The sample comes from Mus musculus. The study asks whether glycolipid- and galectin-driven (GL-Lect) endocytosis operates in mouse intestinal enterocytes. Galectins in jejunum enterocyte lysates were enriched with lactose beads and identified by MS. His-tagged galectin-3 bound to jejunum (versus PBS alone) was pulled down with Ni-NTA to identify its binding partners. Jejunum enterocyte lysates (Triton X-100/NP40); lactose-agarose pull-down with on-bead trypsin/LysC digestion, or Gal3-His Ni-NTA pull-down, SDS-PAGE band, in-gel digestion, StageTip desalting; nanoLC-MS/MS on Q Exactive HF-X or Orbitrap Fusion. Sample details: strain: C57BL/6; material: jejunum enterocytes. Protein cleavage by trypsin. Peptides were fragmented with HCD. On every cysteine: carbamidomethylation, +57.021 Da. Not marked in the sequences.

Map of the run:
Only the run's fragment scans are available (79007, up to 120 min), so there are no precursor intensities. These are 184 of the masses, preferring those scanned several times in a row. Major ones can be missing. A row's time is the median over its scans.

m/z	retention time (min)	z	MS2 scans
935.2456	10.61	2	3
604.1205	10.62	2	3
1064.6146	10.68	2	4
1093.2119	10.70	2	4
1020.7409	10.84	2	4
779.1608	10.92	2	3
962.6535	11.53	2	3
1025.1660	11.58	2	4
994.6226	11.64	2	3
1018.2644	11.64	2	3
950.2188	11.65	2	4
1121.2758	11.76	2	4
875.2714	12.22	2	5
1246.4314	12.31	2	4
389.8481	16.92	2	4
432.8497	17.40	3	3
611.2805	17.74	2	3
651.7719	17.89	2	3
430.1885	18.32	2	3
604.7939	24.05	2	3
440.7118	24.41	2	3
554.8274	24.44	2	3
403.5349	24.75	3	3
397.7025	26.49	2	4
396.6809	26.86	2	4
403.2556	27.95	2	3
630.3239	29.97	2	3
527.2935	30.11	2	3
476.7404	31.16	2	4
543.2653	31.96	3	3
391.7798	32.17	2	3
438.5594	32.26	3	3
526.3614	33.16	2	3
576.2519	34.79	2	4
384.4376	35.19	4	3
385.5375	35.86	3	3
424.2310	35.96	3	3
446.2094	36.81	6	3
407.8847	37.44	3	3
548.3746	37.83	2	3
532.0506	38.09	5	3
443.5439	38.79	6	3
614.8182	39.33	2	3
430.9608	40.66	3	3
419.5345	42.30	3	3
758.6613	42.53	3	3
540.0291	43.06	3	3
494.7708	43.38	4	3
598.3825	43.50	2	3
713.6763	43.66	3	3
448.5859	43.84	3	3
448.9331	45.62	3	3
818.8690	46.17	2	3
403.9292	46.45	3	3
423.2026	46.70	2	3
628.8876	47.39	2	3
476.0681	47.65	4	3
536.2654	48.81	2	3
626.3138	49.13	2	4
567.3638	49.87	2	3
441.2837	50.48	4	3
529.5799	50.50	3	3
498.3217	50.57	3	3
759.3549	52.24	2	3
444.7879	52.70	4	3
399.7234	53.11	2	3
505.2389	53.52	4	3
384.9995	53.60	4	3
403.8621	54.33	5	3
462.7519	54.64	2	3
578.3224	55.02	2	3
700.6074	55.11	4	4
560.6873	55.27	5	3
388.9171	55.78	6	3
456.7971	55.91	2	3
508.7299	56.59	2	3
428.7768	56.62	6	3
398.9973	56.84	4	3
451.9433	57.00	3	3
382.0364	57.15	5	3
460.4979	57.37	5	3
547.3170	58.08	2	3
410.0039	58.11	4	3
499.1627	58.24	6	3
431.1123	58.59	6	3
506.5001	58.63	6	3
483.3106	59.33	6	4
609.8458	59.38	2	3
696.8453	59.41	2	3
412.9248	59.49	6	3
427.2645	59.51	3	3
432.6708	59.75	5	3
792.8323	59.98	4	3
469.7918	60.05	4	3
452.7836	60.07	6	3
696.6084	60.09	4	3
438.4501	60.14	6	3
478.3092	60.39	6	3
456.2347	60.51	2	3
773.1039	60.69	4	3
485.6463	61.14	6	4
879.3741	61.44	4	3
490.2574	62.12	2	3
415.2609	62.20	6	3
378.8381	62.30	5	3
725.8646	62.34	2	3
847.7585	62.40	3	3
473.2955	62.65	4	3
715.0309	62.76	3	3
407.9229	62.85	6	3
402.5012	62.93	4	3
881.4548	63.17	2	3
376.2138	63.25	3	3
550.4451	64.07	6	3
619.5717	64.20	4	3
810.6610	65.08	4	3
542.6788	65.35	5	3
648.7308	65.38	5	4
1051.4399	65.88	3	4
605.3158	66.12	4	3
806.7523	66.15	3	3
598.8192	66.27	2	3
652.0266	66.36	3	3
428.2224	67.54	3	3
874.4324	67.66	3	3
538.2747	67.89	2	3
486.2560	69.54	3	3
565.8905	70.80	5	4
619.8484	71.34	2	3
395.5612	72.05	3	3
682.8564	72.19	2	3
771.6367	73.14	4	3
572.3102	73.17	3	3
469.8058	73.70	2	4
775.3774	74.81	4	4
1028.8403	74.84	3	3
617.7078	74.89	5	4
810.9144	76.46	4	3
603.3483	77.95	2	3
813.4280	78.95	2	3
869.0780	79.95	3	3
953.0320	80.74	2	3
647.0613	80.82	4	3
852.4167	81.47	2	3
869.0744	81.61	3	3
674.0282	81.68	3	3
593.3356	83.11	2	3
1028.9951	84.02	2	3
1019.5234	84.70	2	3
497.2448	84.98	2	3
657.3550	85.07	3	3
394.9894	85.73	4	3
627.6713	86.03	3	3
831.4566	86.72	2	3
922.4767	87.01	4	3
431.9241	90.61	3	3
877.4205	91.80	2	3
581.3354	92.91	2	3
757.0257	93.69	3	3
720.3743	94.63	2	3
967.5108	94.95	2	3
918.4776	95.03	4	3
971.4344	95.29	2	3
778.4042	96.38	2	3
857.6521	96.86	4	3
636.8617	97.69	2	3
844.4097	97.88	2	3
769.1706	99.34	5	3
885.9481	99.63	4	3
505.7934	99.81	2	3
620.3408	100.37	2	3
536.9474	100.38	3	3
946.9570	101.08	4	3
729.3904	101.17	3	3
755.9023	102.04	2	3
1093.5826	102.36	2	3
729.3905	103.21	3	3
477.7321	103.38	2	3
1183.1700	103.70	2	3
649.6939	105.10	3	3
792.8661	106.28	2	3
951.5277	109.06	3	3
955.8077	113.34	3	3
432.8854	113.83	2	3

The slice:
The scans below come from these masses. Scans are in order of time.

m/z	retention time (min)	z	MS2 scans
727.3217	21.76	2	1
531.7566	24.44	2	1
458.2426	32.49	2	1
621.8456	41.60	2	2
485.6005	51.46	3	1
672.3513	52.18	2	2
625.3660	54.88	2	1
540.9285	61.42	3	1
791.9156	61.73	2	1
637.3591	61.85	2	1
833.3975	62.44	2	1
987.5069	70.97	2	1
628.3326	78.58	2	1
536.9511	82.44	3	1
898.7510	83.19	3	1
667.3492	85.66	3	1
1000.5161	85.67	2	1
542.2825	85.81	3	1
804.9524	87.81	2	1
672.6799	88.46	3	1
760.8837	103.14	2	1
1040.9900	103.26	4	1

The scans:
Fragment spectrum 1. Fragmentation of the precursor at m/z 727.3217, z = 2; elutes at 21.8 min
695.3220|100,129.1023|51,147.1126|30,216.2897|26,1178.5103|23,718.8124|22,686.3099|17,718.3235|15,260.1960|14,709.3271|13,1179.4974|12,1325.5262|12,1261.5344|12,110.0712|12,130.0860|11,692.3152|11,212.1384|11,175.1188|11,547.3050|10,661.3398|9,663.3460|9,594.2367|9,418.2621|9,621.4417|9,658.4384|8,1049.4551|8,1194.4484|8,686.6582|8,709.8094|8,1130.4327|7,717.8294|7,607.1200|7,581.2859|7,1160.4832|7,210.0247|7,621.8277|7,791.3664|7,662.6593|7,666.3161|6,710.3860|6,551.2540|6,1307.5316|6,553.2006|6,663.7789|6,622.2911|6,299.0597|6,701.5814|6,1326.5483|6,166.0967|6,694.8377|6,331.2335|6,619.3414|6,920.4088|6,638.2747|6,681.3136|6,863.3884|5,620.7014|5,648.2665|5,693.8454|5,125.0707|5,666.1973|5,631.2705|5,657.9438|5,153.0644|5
Fragment matches: 147.1126 [y1 +K]; 260.1960 [y2 +L]; 331.2335 [y3 +A]; 418.2621 [y4 +S]; 547.3050 [y5 +E]; 791.3664 [y7 +ED]; 920.4088 [y8 +E]; 1049.4551 [y9 +E]; 1178.5103 [y10 +E]; 1325.5262 [y11 +M[Oxidation]]; 1194.4484 [b10]; 1307.5316 [b11 +L]; 129.1023 [y1-H2O]; 130.0860 [y1-NH3]; 1160.4832 [y10-H2O]; 1261.5344 [y11-CH4SO]; 212.1384 [b2-CH4SO]; 553.2006 [b9-H2O^2]; 695.3220 [precursor-CH4SO^2]; 718.3235 [precursor-H2O^2]; 718.8124 [precursor-NH3^2]
Matches:
#1 KM[Oxidation]EEEEDESALK [confident, 99%]

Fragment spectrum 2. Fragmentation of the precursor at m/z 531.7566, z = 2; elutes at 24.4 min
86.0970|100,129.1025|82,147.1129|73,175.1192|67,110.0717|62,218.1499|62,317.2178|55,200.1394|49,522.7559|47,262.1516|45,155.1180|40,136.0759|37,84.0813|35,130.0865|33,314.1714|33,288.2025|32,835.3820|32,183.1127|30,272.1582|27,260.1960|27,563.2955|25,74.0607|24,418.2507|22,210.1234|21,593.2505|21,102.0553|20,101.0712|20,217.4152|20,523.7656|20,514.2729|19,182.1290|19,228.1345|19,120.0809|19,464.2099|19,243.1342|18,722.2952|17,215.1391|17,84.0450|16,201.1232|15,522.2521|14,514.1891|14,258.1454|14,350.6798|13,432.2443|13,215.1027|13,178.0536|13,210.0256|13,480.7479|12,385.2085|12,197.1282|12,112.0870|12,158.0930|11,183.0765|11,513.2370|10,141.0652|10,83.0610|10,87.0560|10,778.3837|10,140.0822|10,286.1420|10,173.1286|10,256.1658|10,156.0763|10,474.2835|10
Fragment matches: 175.1192 [y1 +R]; 262.1516 [y2 +S]; 464.2099 [y4 +SD]; 593.2505 [y5 +E]; 722.2952 [y6 +E]; 835.3820 [y7 +L]; 228.1345 [b2 +QV]; 158.0930 [y1-NH3]; 210.1234 [b2-H2O]; 101.0712 [a1]; 200.1394 [a2]; 522.7559 [precursor-H2O^2]; 84.0450 [Imm-E-H2O]; 86.0970 [Imm-L/I]; 102.0553 [Imm-E]; 112.0870 [Imm-R-NH3]
Matches:
#1 QVLEESDSR [confident, 99%]

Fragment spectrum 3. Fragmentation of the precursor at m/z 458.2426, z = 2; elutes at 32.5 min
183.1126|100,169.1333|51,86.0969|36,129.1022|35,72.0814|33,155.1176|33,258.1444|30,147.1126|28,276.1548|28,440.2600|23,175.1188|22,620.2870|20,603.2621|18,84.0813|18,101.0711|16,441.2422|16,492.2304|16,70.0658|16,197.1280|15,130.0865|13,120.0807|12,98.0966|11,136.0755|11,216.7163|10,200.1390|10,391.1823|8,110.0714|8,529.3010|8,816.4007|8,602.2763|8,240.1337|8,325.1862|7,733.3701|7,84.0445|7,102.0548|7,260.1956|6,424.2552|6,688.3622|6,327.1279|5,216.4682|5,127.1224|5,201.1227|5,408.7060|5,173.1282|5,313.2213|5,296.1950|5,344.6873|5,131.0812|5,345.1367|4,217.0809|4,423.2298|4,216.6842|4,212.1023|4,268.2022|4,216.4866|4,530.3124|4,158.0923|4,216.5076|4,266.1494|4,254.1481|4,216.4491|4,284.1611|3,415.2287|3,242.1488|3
Fragment matches: no ion series assigned
Matches: none found

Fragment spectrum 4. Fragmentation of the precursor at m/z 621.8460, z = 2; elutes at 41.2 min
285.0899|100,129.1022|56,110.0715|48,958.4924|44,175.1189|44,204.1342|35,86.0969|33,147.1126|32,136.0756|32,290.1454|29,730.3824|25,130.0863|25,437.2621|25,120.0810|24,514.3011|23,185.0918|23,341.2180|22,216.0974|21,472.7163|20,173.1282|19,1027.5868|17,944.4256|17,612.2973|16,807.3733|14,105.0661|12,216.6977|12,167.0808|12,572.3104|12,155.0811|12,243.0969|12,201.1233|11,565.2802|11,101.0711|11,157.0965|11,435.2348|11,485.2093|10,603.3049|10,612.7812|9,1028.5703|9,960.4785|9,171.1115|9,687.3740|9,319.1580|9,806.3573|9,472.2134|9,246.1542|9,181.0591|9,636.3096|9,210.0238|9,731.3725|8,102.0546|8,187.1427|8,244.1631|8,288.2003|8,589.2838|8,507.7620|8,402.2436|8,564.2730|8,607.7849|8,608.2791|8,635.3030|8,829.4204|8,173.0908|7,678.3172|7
Fragment matches: 147.1126 [y1 +K]; 244.1631 [y2 +P]; 341.2180 [y3 +P]; 437.2621 [y8^2]; 1027.5868 [y10 +PG]; 514.3011 [y10^2]; 216.0974 [b2 +SQ]; 564.2730 [b6]; 129.1022 [y1-H2O]; 130.0863 [y1-NH3]; 86.0969 [Imm-L/I]; 101.0711 [Imm-Q]
Matches:
#1 SQPGPPQPLPPK [confident, 99%]

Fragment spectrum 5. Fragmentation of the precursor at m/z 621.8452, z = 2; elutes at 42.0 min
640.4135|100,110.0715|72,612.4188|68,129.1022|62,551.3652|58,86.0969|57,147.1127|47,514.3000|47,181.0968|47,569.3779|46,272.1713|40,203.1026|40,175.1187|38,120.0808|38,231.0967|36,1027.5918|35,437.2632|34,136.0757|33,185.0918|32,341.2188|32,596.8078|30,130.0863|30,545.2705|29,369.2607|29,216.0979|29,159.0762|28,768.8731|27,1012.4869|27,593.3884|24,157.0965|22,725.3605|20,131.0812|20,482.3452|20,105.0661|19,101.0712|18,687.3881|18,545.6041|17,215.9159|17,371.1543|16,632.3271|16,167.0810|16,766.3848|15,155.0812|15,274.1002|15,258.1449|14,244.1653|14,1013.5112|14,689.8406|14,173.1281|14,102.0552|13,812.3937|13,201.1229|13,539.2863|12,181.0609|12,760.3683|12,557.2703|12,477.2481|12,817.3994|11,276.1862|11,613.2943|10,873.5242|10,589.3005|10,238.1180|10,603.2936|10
Same precursor as scan 4. The peaks in common include scan 4's b2, y1, y2, y3, y8^2, y10 and y10^2.
Fragment matches: 147.1127 [y1 +K]; 244.1653 [y2 +P]; 341.2188 [y3 +P]; 873.5242 [y8]; 437.2632 [y8^2]; 1027.5918 [y10 +PG]; 514.3000 [y10^2]; 216.0979 [b2 +SQ]; 129.1022 [y1-H2O]; 130.0863 [y1-NH3]; 477.2481 [internal PGPPQ]; 86.0969 [Imm-L/I]; 101.0712 [Imm-Q]
Matches:
#1 SQPGPPQPLPPK [confident, 99%]

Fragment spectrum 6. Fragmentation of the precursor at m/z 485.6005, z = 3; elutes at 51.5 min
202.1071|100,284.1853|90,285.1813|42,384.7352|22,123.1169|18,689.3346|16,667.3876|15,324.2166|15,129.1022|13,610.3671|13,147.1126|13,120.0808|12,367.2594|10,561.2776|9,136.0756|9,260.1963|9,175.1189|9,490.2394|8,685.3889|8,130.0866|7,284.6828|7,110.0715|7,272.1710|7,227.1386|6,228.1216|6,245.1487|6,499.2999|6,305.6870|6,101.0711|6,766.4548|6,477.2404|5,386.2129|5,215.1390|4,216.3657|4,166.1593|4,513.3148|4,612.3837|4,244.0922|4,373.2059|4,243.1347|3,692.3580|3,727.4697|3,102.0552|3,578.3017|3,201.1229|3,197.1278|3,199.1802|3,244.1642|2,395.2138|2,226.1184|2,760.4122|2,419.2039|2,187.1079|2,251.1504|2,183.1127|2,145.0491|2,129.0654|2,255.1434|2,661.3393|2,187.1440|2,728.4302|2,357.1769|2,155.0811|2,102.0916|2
Fragment matches: 175.1189 [y1 +R]; 272.1710 [y2 +P]; 513.3148 [y4 +QI]; 610.3671 [y5 +P]; 305.6870 [y5^2]; 667.3876 [y6 +G]; 766.4548 [y7 +V]; 419.2039 [b3 +RFD]; 490.2394 [b4 +A]; 561.2776 [b5 +A]; 689.3346 [b6 +Q]; 255.1434 [y2-NH3]; 661.3393 [a6]; 101.0711 [Imm-Q]; 120.0808 [Imm-F]
Matches:
#1 RFDAAQVGPQIPR [confident, 99%]

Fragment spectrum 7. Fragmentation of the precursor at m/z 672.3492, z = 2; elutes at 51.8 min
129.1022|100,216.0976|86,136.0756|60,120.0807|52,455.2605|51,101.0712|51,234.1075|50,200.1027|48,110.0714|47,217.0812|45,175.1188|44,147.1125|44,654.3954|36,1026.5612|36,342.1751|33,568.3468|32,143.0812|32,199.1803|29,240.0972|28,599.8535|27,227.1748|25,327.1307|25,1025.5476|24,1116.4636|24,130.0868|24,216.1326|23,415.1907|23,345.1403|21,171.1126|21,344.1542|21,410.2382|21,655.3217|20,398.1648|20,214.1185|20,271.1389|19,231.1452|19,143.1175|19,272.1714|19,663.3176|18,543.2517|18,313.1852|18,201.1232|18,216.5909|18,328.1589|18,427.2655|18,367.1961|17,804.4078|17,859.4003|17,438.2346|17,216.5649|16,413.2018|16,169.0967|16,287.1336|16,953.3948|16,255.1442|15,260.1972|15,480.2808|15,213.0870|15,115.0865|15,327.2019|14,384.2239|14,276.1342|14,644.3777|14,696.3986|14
Fragment matches: 234.1075 [y2 +QS]; 143.0812 [b2 +AA]; 214.1185 [b3 +A]; 342.1751 [b4 +Q]; 455.2605 [b5 +L]; 568.3468 [b6 +L]; 696.3986 [b7 +Q]; 216.0976 [y2-H2O]; 217.0812 [y2-NH3]; 344.1542 [y3-H2O]; 345.1403 [y3-NH3]; 415.1907 [y4-H2O]; 543.2517 [y5-H2O]; 438.2346 [b5-NH3]; 115.0865 [a2]; 427.2655 [a5]; 271.1389 [internal AAQ]; 287.1336 [internal SQA]; 313.1852 [internal AQL]; 328.1589 [internal QAQ]; 384.2239 [internal AAQL]; 101.0712 [Imm-Q]
Matches:
#1 AAAQLLQSQAQQS [confident, 99%]

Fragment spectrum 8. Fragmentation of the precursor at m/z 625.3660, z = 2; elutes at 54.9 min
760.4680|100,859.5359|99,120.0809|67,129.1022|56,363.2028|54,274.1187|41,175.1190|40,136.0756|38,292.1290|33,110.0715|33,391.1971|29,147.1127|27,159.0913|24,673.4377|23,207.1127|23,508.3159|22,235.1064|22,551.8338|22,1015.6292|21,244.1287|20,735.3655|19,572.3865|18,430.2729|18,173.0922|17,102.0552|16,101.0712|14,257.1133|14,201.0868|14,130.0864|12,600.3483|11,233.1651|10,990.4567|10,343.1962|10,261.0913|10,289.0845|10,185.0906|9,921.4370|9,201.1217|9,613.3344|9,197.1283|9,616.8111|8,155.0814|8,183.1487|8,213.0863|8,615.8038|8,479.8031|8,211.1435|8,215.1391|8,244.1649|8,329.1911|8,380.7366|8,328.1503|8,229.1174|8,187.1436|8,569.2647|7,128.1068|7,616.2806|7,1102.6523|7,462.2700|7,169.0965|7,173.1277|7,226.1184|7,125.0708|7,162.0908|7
Fragment matches: 175.1190 [y1 +R]; 572.3865 [y5]; 673.4377 [y6 +T]; 760.4680 [y7 +S]; 380.7366 [y7^2]; 859.5359 [y8 +V]; 430.2729 [y8^2]; 479.8031 [y9^2 +V]; 1015.6292 [y10 +G]; 508.3159 [y10^2]; 1102.6523 [y11 +S]; 551.8338 [y11^2]; 235.1064 [b2 +FS]; 292.1290 [b3 +G]; 391.1971 [b4 +V]; 735.3655 [b8]; 274.1187 [b3-H2O]; 207.1127 [a2]; 363.2028 [a4]; 226.1184 [internal SGV-H2O]; 244.1287 [internal SGV]; 343.1962 [internal SGVV]; 120.0809 [Imm-F]
Matches:
#1 FSGVVSTGLKVR [confident, 99%]

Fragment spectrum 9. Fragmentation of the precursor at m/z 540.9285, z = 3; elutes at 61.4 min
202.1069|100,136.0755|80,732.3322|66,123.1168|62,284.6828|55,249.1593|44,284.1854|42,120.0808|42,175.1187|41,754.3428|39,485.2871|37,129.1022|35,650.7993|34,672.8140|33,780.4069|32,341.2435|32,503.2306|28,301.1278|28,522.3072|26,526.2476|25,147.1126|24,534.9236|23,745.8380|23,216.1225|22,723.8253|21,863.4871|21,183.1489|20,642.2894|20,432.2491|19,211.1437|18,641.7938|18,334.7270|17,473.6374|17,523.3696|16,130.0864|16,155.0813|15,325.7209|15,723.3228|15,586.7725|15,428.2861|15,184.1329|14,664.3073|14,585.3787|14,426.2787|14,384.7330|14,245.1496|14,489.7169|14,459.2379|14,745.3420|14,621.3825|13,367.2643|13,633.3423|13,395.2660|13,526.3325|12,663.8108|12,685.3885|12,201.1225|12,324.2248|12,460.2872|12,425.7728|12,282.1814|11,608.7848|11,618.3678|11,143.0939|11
Fragment matches: no ion series assigned
Matches: unknown

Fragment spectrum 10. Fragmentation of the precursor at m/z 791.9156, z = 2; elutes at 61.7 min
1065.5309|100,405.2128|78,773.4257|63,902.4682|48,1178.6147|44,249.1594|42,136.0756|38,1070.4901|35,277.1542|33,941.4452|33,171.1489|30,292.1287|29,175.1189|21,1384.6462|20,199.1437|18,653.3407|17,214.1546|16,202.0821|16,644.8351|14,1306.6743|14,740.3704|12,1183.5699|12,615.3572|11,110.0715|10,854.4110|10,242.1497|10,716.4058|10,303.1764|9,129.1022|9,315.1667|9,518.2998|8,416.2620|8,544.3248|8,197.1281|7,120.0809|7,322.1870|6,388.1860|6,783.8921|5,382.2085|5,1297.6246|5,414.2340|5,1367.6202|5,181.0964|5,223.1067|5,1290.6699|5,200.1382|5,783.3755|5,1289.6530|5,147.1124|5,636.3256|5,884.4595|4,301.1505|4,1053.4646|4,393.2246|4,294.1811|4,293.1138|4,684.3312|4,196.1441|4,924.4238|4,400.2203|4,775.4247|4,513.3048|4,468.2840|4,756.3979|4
Fragment matches: 175.1189 [y1 +R]; 303.1764 [y2 +Q]; 416.2620 [y3 +I]; 544.3248 [y4 +Q]; 615.3572 [y5 +A]; 716.4058 [y6 +T]; 773.4257 [y7 +G]; 902.4682 [y8 +E]; 1065.5309 [y9 +Y]; 1178.6147 [y10 +I]; 1306.6743 [y11 +Q]; 277.1542 [b2 +IY]; 405.2128 [b3 +Q]; 518.2998 [b4 +I]; 756.3979 [y7-NH3]; 884.4595 [y8-H2O]; 1289.6530 [y11-NH3]; 644.8351 [y11-H2O^2]; 388.1860 [b3-NH3]; 249.1594 [a2]; 214.1546 [internal QI-CO]; 242.1497 [internal QI]; 292.1287 [internal YQ]; 293.1138 [internal YE]; 301.1505 [internal TAQ]; 414.2340 [internal TAQI]; 136.0756 [Imm-Y]
Matches:
#1 IYQIYEGTAQIQR [confident, 99%]

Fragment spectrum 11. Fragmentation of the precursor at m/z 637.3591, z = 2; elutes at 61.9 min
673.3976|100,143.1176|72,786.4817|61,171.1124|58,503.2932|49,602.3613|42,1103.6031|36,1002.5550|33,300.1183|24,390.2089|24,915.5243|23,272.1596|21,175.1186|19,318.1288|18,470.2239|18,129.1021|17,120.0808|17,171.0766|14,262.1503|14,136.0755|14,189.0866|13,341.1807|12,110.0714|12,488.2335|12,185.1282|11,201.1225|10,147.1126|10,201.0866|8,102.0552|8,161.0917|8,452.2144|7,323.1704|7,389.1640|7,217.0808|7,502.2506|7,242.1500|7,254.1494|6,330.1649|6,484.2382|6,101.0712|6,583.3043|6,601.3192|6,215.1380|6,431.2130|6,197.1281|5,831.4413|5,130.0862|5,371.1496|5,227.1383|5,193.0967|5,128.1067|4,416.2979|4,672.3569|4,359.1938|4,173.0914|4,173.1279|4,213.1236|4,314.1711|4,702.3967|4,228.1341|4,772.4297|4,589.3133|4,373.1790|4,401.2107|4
Fragment matches: 175.1186 [y1 +R]; 262.1503 [y2 +S]; 390.2089 [y3 +Q]; 503.2932 [y4 +L]; 602.3613 [y5 +V]; 673.3976 [y6 +A]; 786.4817 [y7 +I]; 915.5243 [y8 +E]; 1002.5550 [y9 +S]; 1103.6031 [y10 +T]; 171.1124 [b2 +AV]; 272.1596 [b3 +T]; 359.1938 [b4 +S]; 488.2335 [b5 +E]; 601.3192 [b6 +I]; 672.3569 [b7 +A]; 373.1790 [y3-NH3]; 254.1494 [b3-H2O]; 341.1807 [b4-H2O]; 470.2239 [b5-H2O]; 583.3043 [b6-H2O]; 143.1176 [a2]; 161.0917 [internal TS-CO]; 171.0766 [internal TS-H2O]; 173.1279 [internal VT-CO]; 185.1282 [internal IA]; 189.0866 [internal TS]; 201.1225 [internal VT]; 217.0808 [internal SE]; 242.1500 [internal LQ]; 300.1183 [internal TSE-H2O]; 314.1711 [internal EIA]; 318.1288 [internal TSE]; 330.1649 [internal SEI]; 431.2130 [internal TSEI]; 101.0712 [Imm-Q]; 102.0552 [Imm-E]
Matches:
#1 AVTSEIAVLQSR [confident, 99%]

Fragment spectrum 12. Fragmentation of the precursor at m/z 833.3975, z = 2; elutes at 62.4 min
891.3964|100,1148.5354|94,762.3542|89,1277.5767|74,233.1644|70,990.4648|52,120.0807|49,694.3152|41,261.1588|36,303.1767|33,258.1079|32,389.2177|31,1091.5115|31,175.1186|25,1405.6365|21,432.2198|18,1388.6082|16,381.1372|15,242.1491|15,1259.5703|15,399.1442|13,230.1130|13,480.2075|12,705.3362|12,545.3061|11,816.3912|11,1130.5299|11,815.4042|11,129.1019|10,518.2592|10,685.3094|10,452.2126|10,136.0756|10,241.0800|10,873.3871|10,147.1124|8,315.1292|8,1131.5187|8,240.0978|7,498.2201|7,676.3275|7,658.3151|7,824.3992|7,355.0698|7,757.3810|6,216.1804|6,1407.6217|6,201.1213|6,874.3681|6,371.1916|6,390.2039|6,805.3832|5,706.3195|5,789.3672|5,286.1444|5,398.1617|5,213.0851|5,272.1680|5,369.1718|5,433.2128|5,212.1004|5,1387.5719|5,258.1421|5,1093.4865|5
Fragment matches: 175.1186 [y1 +R]; 303.1767 [y2 +Q]; 432.2198 [y3 +E]; 545.3061 [y4 +L]; 705.3362 [y5 +C]; 762.3542 [y6 +G]; 891.3964 [y7 +E]; 990.4648 [y8 +V]; 1091.5115 [y9 +T]; 1148.5354 [y10 +G]; 1277.5767 [y11 +E]; 1405.6365 [y12 +Q]; 261.1588 [b2 +FL]; 389.2177 [b3 +Q]; 518.2592 [b4 +E]; 676.3275 [b6 +GT]; 873.3871 [y7-H2O]; 874.3681 [y7-NH3]; 1130.5299 [y10-H2O]; 1259.5703 [y11-H2O]; 1388.6082 [y12-NH3]; 694.3152 [y12-H2O^2]; 658.3151 [b6-H2O]; 757.3810 [b7-H2O]; 233.1644 [a2]; 824.3992 [precursor-H2O^2]; 201.1213 [internal TV]; 230.1130 [internal QE-CO]; 240.0978 [internal QE-H2O]; 242.1491 [internal LQ]; 258.1079 [internal QE]; 258.1421 [internal GTV]; 315.1292 [internal QEG]; 371.1916 [internal LQE]; 120.0807 [Imm-F]
Matches:
#1 FLQEGTVEGCLEQR [confident, 99%]

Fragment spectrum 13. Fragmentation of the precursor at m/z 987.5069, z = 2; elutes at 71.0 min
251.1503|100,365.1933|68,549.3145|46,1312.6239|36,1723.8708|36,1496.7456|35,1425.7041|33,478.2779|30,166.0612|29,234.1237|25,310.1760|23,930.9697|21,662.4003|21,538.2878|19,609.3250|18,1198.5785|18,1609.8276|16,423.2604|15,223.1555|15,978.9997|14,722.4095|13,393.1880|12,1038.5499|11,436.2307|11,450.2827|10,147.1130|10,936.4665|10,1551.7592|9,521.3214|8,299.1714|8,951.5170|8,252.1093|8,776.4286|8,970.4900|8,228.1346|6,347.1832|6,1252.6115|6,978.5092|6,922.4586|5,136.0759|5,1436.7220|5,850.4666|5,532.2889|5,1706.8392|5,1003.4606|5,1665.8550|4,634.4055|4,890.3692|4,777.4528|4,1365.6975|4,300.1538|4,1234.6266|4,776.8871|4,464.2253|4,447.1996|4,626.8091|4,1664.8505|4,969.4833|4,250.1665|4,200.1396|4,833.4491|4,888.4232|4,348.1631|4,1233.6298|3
Fragment matches: 147.1130 [y1 +K]; 310.1760 [y2 +Y]; 423.2604 [y3 +L]; 538.2878 [y4 +D]; 609.3250 [y5 +A]; 722.4095 [y6 +L]; 850.4666 [y7 +Q]; 951.5170 [y8 +T]; 1038.5499 [y9 +S]; 1198.5785 [y10 +C]; 1312.6239 [y11 +N]; 1425.7041 [y12 +L]; 1496.7456 [y13 +A]; 1609.8276 [y14 +L]; 1723.8708 [y15 +N]; 930.9697 [y16^2 +H]; 251.1503 [b2 +IH]; 365.1933 [b3 +N]; 478.2779 [b4 +L]; 549.3145 [b5 +A]; 662.4003 [b6 +L]; 936.4665 [b8 +NC]; 1252.6115 [b11 +STQ]; 626.8091 [b11^2]; 1365.6975 [b12 +L]; 1436.7220 [b13 +A]; 1551.7592 [b14 +D]; 1664.8505 [b15 +L]; 833.4491 [y7-NH3]; 1706.8392 [y15-NH3]; 922.4586 [y16-NH3^2]; 347.1832 [b3-H2O]; 348.1631 [b3-NH3]; 532.2889 [b5-NH3]; 223.1555 [a2]; 450.2827 [a4]; 521.3214 [a5]; 634.4055 [a6]; 978.5092 [precursor-H2O^2]; 978.9997 [precursor-NH3^2]; 200.1396 [internal NL-CO]; 228.1346 [internal NL]; 252.1093 [internal HN]; 299.1714 [internal NLA]; 300.1538 [internal LAD]; 436.2307 [internal HNLA]; 136.0759 [Imm-Y]; 1665.8550 [b15 M+1]
Matches:
#1 IHNLALNCSTQLADLYK [confident, 99%]

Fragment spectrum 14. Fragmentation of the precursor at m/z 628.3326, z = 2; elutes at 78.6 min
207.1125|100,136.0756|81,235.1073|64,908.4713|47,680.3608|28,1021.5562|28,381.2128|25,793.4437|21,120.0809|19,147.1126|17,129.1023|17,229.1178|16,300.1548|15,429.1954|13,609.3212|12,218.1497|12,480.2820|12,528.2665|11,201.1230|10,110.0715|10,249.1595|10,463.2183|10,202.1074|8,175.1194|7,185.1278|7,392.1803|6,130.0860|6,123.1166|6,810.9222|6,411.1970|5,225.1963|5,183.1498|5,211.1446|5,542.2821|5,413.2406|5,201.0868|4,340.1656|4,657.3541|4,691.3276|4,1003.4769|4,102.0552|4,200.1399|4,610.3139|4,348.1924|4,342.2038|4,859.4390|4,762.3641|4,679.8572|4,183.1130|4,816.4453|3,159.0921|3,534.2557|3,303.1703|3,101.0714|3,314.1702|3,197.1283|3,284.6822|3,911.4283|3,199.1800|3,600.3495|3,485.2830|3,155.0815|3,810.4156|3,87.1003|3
Fragment matches: 147.1126 [y1 +K]; 218.1497 [y2 +A]; 381.2128 [y3 +Y]; 480.2820 [y4 +V]; 609.3212 [y5 +E]; 680.3608 [y6 +A]; 793.4437 [y7 +L]; 908.4713 [y8 +D]; 1021.5562 [y9 +I]; 235.1073 [b2 +AY]; 348.1924 [b3 +I]; 463.2183 [b4 +D]; 129.1023 [y1-H2O]; 130.0860 [y1-NH3]; 200.1399 [y2-H2O]; 201.1230 [y2-NH3]; 207.1125 [a2]; 185.1278 [internal LA]; 201.0868 [internal AE]; 229.1178 [internal ID]; 300.1548 [internal DLA]; 314.1702 [internal LAE]; 342.2038 [internal IDL]; 392.1803 [internal YID]; 413.2406 [internal IDLA]; 429.1954 [internal DLAE]; 102.0552 [Imm-E]; 136.0756 [Imm-Y]
Matches:
#1 AYIDLAEVYAK [confident, 99%]

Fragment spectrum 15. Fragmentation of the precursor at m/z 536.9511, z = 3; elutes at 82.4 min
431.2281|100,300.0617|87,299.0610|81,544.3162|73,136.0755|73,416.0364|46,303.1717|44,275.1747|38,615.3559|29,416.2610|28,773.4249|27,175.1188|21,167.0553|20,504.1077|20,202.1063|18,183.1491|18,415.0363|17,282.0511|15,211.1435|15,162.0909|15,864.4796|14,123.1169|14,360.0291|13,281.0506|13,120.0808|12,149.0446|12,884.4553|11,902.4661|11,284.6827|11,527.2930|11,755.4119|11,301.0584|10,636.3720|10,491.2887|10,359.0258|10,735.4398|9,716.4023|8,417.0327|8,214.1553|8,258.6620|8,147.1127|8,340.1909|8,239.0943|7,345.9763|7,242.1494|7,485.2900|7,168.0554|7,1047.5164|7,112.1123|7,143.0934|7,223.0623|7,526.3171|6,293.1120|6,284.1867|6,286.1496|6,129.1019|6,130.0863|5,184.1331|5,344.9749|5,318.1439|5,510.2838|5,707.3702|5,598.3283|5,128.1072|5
Compared with scan 10, this peptide measures about 26.01 Da heavier. The peaks in common include scan 10's y1, y3, y5, y6, y7 and y8. Moved by the same mass: scan 10's b2 to 303.1717, b3 to 431.2281, b4 to 544.3162.
Fragment matches: 175.1188 [y1 +R]; 416.2610 [y3 +IQ]; 615.3559 [y5 +AQ]; 716.4023 [y6 +T]; 773.4249 [y7 +G]; 902.4661 [y8 +E]; 303.1717 [b2 +[Delta:H(2)C(2)]-IY]; 431.2281 [b3 +Q]; 544.3162 [b4 +I]; 707.3702 [b5 +Y]; 286.1496 [y2-NH3]; 598.3283 [y5-NH3]; 755.4119 [y7-H2O]; 884.4553 [y8-H2O]; 1047.5164 [b9-H2O]; 112.1123 [a1]; 275.1747 [a2]; 214.1553 [internal QI-CO]; 242.1494 [internal QI]; 293.1120 [internal YE]; 136.0755 [Imm-Y]
Matches:
#1 [Delta:H(2)C(2)]-IYQIYEGTAQIQR [probable, 90%]

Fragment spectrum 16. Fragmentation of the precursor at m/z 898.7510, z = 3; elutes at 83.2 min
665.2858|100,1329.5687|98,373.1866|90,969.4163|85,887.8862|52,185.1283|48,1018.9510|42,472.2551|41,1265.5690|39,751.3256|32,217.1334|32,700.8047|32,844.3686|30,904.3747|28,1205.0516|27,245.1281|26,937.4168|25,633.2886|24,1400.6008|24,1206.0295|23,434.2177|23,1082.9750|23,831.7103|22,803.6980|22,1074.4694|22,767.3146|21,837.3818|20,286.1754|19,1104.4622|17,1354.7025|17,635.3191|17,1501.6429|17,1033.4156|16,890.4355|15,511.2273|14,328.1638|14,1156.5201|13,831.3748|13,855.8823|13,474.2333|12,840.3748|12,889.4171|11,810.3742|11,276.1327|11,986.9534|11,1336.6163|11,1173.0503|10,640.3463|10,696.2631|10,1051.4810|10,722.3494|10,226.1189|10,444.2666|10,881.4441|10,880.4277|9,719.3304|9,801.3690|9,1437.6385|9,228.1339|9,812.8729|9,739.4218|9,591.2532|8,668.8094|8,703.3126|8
Fragment matches: 434.2177 [y3 +CVR]; 767.3146 [y6 +AM[Oxidation]D]; 904.3747 [y7 +H]; 1033.4156 [y8 +E]; 1104.4622 [y9 +A]; 1329.5687 [y11 +PQ]; 665.2858 [y11^2]; 1400.6008 [y12 +A]; 700.8047 [y12^2]; 1501.6429 [y13 +T]; 751.3256 [y13^2]; 844.3686 [y14^2 +W]; 887.8862 [y15^2 +S]; 969.4163 [y16^2 +Y]; 1018.9510 [y17^2 +V]; 1082.9750 [y18^2 +Q]; 1156.5201 [y19^2 +F]; 1205.0516 [y20^2 +P]; 803.6980 [y20^3]; 837.3818 [y21^3 +T]; 185.1283 [b2 +IA]; 286.1754 [b3 +T]; 840.3748 [y7-CH4SO]; 1265.5690 [y11-CH4SO]; 633.2886 [y11-CH4SO^2]; 668.8094 [y12-CH4SO^2]; 719.3304 [y13-CH4SO^2]; 855.8823 [y15-CH4SO^2]; 937.4168 [y16-CH4SO^2]; 986.9534 [y17-CH4SO^2]; 1074.4694 [y18-NH3^2]; 640.3463 [b6-H2O]; 217.1334 [internal PF-CO]; 226.1189 [internal PQ]; 228.1339 [internal QV]; 245.1281 [internal PF]; 276.1327 [internal FQ]; 373.1866 [internal PFQ]; 472.2551 [internal PFQV]; 474.2333 [internal TPFQ]; 635.3191 [internal PFQVY]; 722.3494 [internal PFQVYS]
Matches:
#1 IATPFQVYSWTAPQAEHAM[Oxidation]DCVR [confident, 99%]

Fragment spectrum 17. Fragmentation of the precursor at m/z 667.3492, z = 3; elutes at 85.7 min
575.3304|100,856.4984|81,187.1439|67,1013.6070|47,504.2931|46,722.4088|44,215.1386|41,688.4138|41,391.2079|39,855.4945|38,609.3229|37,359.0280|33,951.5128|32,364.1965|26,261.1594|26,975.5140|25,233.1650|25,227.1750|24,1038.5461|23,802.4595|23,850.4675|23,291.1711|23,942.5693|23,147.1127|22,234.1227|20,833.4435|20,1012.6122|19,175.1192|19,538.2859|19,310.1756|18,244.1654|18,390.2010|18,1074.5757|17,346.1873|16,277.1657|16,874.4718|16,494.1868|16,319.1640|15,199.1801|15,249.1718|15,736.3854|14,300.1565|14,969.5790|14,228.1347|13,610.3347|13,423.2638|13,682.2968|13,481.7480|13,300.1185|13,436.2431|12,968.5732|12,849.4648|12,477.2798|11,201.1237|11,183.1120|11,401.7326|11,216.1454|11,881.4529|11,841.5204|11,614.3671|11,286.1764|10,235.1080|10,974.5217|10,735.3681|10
Relative to scan 13, this peptide measures about 26.03 Da heavier. Recurring here: that scan's y2, y3, y4, y5, y6, y7, y8 and y9. Shifted by that mass: scan 13's b4 to 504.2931, b5 to 575.3304, b6 to 688.4138.
Fragment matches: 147.1127 [y1 +K]; 310.1756 [y2 +Y]; 423.2638 [y3 +L]; 538.2859 [y4 +D]; 609.3229 [y5 +A]; 722.4088 [y6 +L]; 850.4675 [y7 +Q]; 951.5128 [y8 +T]; 1038.5461 [y9 +S]; 277.1657 [b2 +[Delta:H(2)C(2)]-IH]; 391.2079 [b3 +N]; 504.2931 [b4 +L]; 575.3304 [b5 +A]; 688.4138 [b6 +L]; 802.4595 [b7 +N]; 401.7326 [b7^2]; 481.7480 [b8^2 +C]; 833.4435 [y7-NH3]; 249.1718 [a2]; 300.1565 [internal LAD]
Matches:
#1 [Delta:H(2)C(2)]-IHNLALNCSTQLADLYK [probable, 90%]

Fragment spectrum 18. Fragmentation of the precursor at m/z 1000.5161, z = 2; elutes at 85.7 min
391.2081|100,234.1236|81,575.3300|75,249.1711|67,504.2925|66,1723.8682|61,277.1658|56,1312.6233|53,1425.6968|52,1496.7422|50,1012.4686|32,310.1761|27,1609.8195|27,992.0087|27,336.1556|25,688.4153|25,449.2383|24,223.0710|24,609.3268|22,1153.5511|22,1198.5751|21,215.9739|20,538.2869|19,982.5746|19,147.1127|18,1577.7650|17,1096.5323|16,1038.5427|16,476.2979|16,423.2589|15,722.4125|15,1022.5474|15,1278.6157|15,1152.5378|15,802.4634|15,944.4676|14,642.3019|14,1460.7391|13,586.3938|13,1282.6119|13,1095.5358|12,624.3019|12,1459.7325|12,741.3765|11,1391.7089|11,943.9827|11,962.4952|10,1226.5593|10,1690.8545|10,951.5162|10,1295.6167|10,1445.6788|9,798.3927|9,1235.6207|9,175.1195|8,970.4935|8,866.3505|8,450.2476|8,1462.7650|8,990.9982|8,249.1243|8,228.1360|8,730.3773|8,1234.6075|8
The same neutral mass as scan 17, at another charge and at about the same time. Recurring here: that scan's y1, y2, y3, y4, y5, y6, y8 and y9.
Fragment matches: 147.1127 [y1 +K]; 310.1761 [y2 +Y]; 423.2589 [y3 +L]; 538.2869 [y4 +D]; 609.3268 [y5 +A]; 722.4125 [y6 +L]; 951.5162 [y8 +TQ]; 1038.5427 [y9 +S]; 1198.5751 [y10 +C]; 1312.6233 [y11 +N]; 1425.6968 [y12 +L]; 1496.7422 [y13 +A]; 1609.8195 [y14 +L]; 1723.8682 [y15 +N]; 277.1658 [b2 +[Delta:H(2)C(2)]-IH]; 391.2081 [b3 +N]; 504.2925 [b4 +L]; 575.3300 [b5 +A]; 688.4153 [b6 +L]; 802.4634 [b7 +N]; 962.4952 [b8 +C]; 1278.6157 [b11 +STQ]; 1391.7089 [b12 +L]; 1462.7650 [b13 +A]; 1577.7650 [b14 +D]; 1690.8545 [b15 +L]; 944.4676 [b8-H2O]; 249.1711 [a2]; 476.2979 [a4]; 992.0087 [precursor-NH3^2]; 228.1360 [internal NL]
Matches:
#1 [Delta:H(2)C(2)]-IHNLALNCSTQLADLYK [probable, 85%]
#2 other [unlikely, 15%]

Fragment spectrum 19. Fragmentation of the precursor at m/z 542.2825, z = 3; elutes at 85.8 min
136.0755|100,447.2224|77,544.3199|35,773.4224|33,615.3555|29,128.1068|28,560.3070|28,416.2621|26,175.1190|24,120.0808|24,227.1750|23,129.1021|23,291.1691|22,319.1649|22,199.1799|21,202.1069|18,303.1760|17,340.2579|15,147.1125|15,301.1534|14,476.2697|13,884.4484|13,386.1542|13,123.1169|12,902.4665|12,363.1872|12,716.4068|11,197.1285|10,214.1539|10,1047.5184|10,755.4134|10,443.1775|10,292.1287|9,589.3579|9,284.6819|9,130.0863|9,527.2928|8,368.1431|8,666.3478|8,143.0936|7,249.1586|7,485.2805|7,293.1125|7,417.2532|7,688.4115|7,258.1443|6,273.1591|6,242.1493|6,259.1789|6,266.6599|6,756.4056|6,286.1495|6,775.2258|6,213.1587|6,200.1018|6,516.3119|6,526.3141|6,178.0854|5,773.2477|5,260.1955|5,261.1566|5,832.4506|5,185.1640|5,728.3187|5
Against scan 10, the neutral mass is about 42.01 Da heavier. The peaks in common include scan 10's y1, y2, y3, y4, y5, y6, y7 and y8. Shifted by that mass: scan 10's b2 to 319.1649, b3 to 447.2224, b4 to 560.3070.
Fragment matches: 175.1190 [y1 +R]; 303.1760 [y2 +Q]; 416.2621 [y3 +I]; 544.3199 [y4 +Q]; 615.3555 [y5 +A]; 716.4068 [y6 +T]; 773.4224 [y7 +G]; 902.4665 [y8 +E]; 319.1649 [b2 +[Acetyl]-IY]; 447.2224 [b3 +Q]; 560.3070 [b4 +I]; 286.1495 [y2-NH3]; 527.2928 [y4-NH3]; 755.4134 [y7-H2O]; 756.4056 [y7-NH3]; 884.4484 [y8-H2O]; 1047.5184 [y9-H2O]; 301.1534 [b2-H2O]; 128.1068 [a1]; 291.1691 [a2]; 200.1018 [internal AQ]; 214.1539 [internal QI-CO]; 242.1493 [internal QI]; 292.1287 [internal YQ]; 293.1125 [internal YE]; 136.0755 [Imm-Y]
Matches:
#1 [Acetyl]-IYQIYEGTAQIQR [probable, 90%]

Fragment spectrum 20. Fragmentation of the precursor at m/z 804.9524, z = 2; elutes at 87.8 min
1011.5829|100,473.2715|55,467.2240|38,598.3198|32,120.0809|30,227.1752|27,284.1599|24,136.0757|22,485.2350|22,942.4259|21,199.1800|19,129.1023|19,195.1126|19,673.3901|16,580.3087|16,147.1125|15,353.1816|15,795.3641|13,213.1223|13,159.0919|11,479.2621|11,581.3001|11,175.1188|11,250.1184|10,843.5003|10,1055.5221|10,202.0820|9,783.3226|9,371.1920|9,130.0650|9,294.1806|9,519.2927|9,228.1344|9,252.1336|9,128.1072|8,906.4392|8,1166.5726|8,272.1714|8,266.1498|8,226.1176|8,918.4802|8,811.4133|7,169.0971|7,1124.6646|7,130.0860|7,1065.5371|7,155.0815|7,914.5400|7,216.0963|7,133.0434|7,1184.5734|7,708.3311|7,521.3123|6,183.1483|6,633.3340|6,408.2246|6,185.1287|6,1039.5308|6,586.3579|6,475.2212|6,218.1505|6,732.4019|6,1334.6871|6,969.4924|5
Fragment matches: 147.1125 [y1 +K]; 218.1505 [y2 +A]; 473.2715 [y5 +PAS]; 586.3579 [y6 +L]; 673.3901 [y7 +S]; 843.5003 [y9 +GI]; 914.5400 [y10 +A]; 1011.5829 [y11 +P]; 1124.6646 [y12 +L]; 213.1223 [b2 +[Acetyl]-LG]; 284.1599 [b3 +A]; 371.1920 [b4 +S]; 485.2350 [b5 +N]; 598.3198 [b6 +L]; 129.1023 [y1-H2O]; 130.0860 [y1-NH3]; 195.1126 [b2-H2O]; 266.1498 [b3-H2O]; 353.1816 [b4-H2O]; 467.2240 [b5-H2O]; 580.3087 [b6-H2O]; 581.3001 [b6-NH3]; 128.1072 [a1]; 185.1287 [a2]; 169.0971 [internal PA]; 202.0820 [internal SN]; 216.0963 [internal GAS]; 226.1176 [internal PAG]; 228.1344 [internal NL]
Matches:
#1 [Acetyl]-LGASNLPAGISLPASAK [likely, 70%]
#2 other [unlikely, 30%]

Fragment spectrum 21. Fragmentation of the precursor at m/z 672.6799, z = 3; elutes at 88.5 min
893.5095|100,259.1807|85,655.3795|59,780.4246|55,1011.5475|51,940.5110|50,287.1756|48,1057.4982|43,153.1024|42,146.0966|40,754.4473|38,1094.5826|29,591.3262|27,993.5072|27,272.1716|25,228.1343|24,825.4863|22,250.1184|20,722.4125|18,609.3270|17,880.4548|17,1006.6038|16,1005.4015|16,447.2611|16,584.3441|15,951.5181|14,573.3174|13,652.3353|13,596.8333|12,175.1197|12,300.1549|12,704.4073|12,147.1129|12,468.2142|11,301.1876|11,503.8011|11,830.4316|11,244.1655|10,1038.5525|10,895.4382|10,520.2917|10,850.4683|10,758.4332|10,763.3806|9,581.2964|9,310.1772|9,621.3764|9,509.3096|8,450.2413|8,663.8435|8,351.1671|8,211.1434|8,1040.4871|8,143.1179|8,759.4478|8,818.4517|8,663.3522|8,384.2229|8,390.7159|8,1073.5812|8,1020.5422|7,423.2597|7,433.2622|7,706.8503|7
Fragment matches: 147.1129 [y1 +K]; 310.1772 [y2 +Y]; 423.2597 [y3 +L]; 609.3270 [y5 +AD]; 722.4125 [y6 +L]; 850.4683 [y7 +Q]; 951.5181 [y8 +T]; 1038.5525 [y9 +S]; 520.2917 [b4]; 591.3262 [b5 +A]; 704.4073 [b6 +L]; 818.4517 [b7 +N]; 1020.5422 [y9-H2O]; 573.3174 [b5-H2O]
Matches:
#1 [Acetyl]-IHNLALNCSTQLADLYK [unlikely, 35%]
#2 other [likely, 65%]

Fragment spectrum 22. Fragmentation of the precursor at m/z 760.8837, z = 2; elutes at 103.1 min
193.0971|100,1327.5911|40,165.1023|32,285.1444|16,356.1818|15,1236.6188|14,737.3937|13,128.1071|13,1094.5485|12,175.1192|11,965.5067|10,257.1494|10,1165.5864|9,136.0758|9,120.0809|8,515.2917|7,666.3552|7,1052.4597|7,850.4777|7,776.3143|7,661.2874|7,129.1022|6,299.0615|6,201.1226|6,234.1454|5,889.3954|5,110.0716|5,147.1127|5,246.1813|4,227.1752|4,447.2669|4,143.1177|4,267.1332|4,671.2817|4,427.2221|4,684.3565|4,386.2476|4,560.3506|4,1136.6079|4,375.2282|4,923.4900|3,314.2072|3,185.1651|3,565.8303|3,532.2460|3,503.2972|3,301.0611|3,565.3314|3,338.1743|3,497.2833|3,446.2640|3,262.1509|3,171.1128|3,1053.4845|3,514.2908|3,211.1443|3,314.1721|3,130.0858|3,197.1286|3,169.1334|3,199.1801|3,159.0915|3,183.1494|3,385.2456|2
Fragment matches: 175.1192 [y1 +R]; 262.1509 [y2 +S]; 503.2972 [y4 +QL]; 666.3552 [y5 +Y]; 737.3937 [y6 +A]; 850.4777 [y7 +I]; 965.5067 [y8 +D]; 1094.5485 [y9 +E]; 1165.5864 [y10 +A]; 1236.6188 [y11 +A]; 285.1444 [b2 +[Acetyl]-LE]; 356.1818 [b3 +A]; 427.2221 [b4 +A]; 671.2817 [b6 +ED]; 267.1332 [b2-H2O]; 338.1743 [b3-H2O]; 128.1071 [a1]; 257.1494 [a2]; 136.0758 [Imm-Y]
Matches:
#1 [Acetyl]-LEAAEDIAYQLSR [likely, 80%]
#2 other [unlikely, 20%]

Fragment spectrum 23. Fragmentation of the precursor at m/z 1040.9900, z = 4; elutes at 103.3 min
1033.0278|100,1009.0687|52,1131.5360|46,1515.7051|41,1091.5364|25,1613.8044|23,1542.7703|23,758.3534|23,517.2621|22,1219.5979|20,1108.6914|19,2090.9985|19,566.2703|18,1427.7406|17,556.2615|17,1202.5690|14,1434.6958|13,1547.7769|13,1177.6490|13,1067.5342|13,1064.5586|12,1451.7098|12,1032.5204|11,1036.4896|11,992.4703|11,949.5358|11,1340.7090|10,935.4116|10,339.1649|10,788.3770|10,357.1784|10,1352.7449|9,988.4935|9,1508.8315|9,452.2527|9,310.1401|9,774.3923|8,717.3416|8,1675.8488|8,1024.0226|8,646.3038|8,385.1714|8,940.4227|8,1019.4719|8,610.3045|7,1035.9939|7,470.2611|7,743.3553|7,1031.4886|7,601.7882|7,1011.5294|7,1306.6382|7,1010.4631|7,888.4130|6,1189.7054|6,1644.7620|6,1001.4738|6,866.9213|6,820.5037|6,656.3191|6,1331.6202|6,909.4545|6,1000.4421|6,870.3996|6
Fragment matches: 517.2621 [y5]; 646.3038 [y6 +E]; 717.3416 [y7 +A]; 788.3770 [y8 +A]; 935.4116 [y9 +M[Oxidation]]; 1131.5360 [y11 +PV]; 566.2703 [y11^2]; 1202.5690 [y12 +A]; 601.7882 [y12^2]; 1331.6202 [y13 +E]; 1515.7051 [y15 +PS]; 758.3534 [y15^2]; 1644.7620 [y16 +E]; 1035.9939 [y20^2]; 992.4703 [b8]; 1091.5364 [b9 +V]; 1219.5979 [b10 +Q]; 610.3045 [b10^2]; 1306.6382 [b11 +S]; 1434.6958 [b12 +Q]; 1547.7769 [b13 +L]; 774.3923 [b13^2]; 1675.8488 [b14 +Q]; 866.9213 [b15^2 +G]; 2090.9985 [b19]; 1613.8044 [b30^2]; 1067.5342 [y11-CH4SO]; 1451.7098 [y15-CH4SO]; 1001.4738 [b18-H2O^2]; 1036.4896 [precursor-H2O^4]; 385.1714 [internal PSEA]; 556.2615 [internal PETVE]
Matches:
#1 DLESLRDYVQSQLQGSEAAPETVEPSEAPVM[Oxidation]AAEPTGDK [confident, 99%]

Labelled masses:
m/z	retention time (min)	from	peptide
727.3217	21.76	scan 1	KM[Oxidation]EEEEDESALK
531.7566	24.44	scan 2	QVLEESDSR
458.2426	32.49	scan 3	unassigned
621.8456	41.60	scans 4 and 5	SQPGPPQPLPPK
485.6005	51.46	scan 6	RFDAAQVGPQIPR
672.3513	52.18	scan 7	AAAQLLQSQAQQS
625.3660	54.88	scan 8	FSGVVSTGLKVR
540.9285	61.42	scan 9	unassigned
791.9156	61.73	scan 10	IYQIYEGTAQIQR
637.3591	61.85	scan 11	AVTSEIAVLQSR
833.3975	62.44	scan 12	FLQEGTVEGCLEQR
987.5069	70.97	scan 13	IHNLALNCSTQLADLYK
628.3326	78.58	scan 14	AYIDLAEVYAK
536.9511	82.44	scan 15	[Delta:H(2)C(2)]-IYQIYEGTAQIQR
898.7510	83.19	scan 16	IATPFQVYSWTAPQAEHAM[Oxidation]DCVR
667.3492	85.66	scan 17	[Delta:H(2)C(2)]-IHNLALNCSTQLADLYK
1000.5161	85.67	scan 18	[Delta:H(2)C(2)]-IHNLALNCSTQLADLYK
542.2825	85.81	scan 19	[Acetyl]-IYQIYEGTAQIQR
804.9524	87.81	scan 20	[Acetyl]-LGASNLPAGISLPASAK (uncertain)
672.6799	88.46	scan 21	[Acetyl]-IHNLALNCSTQLADLYK (only a guess)
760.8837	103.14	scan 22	[Acetyl]-LEAAEDIAYQLSR (uncertain)
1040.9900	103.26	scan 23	DLESLRDYVQSQLQGSEAAPETVEPSEAPVM[Oxidation]AAEPTGDK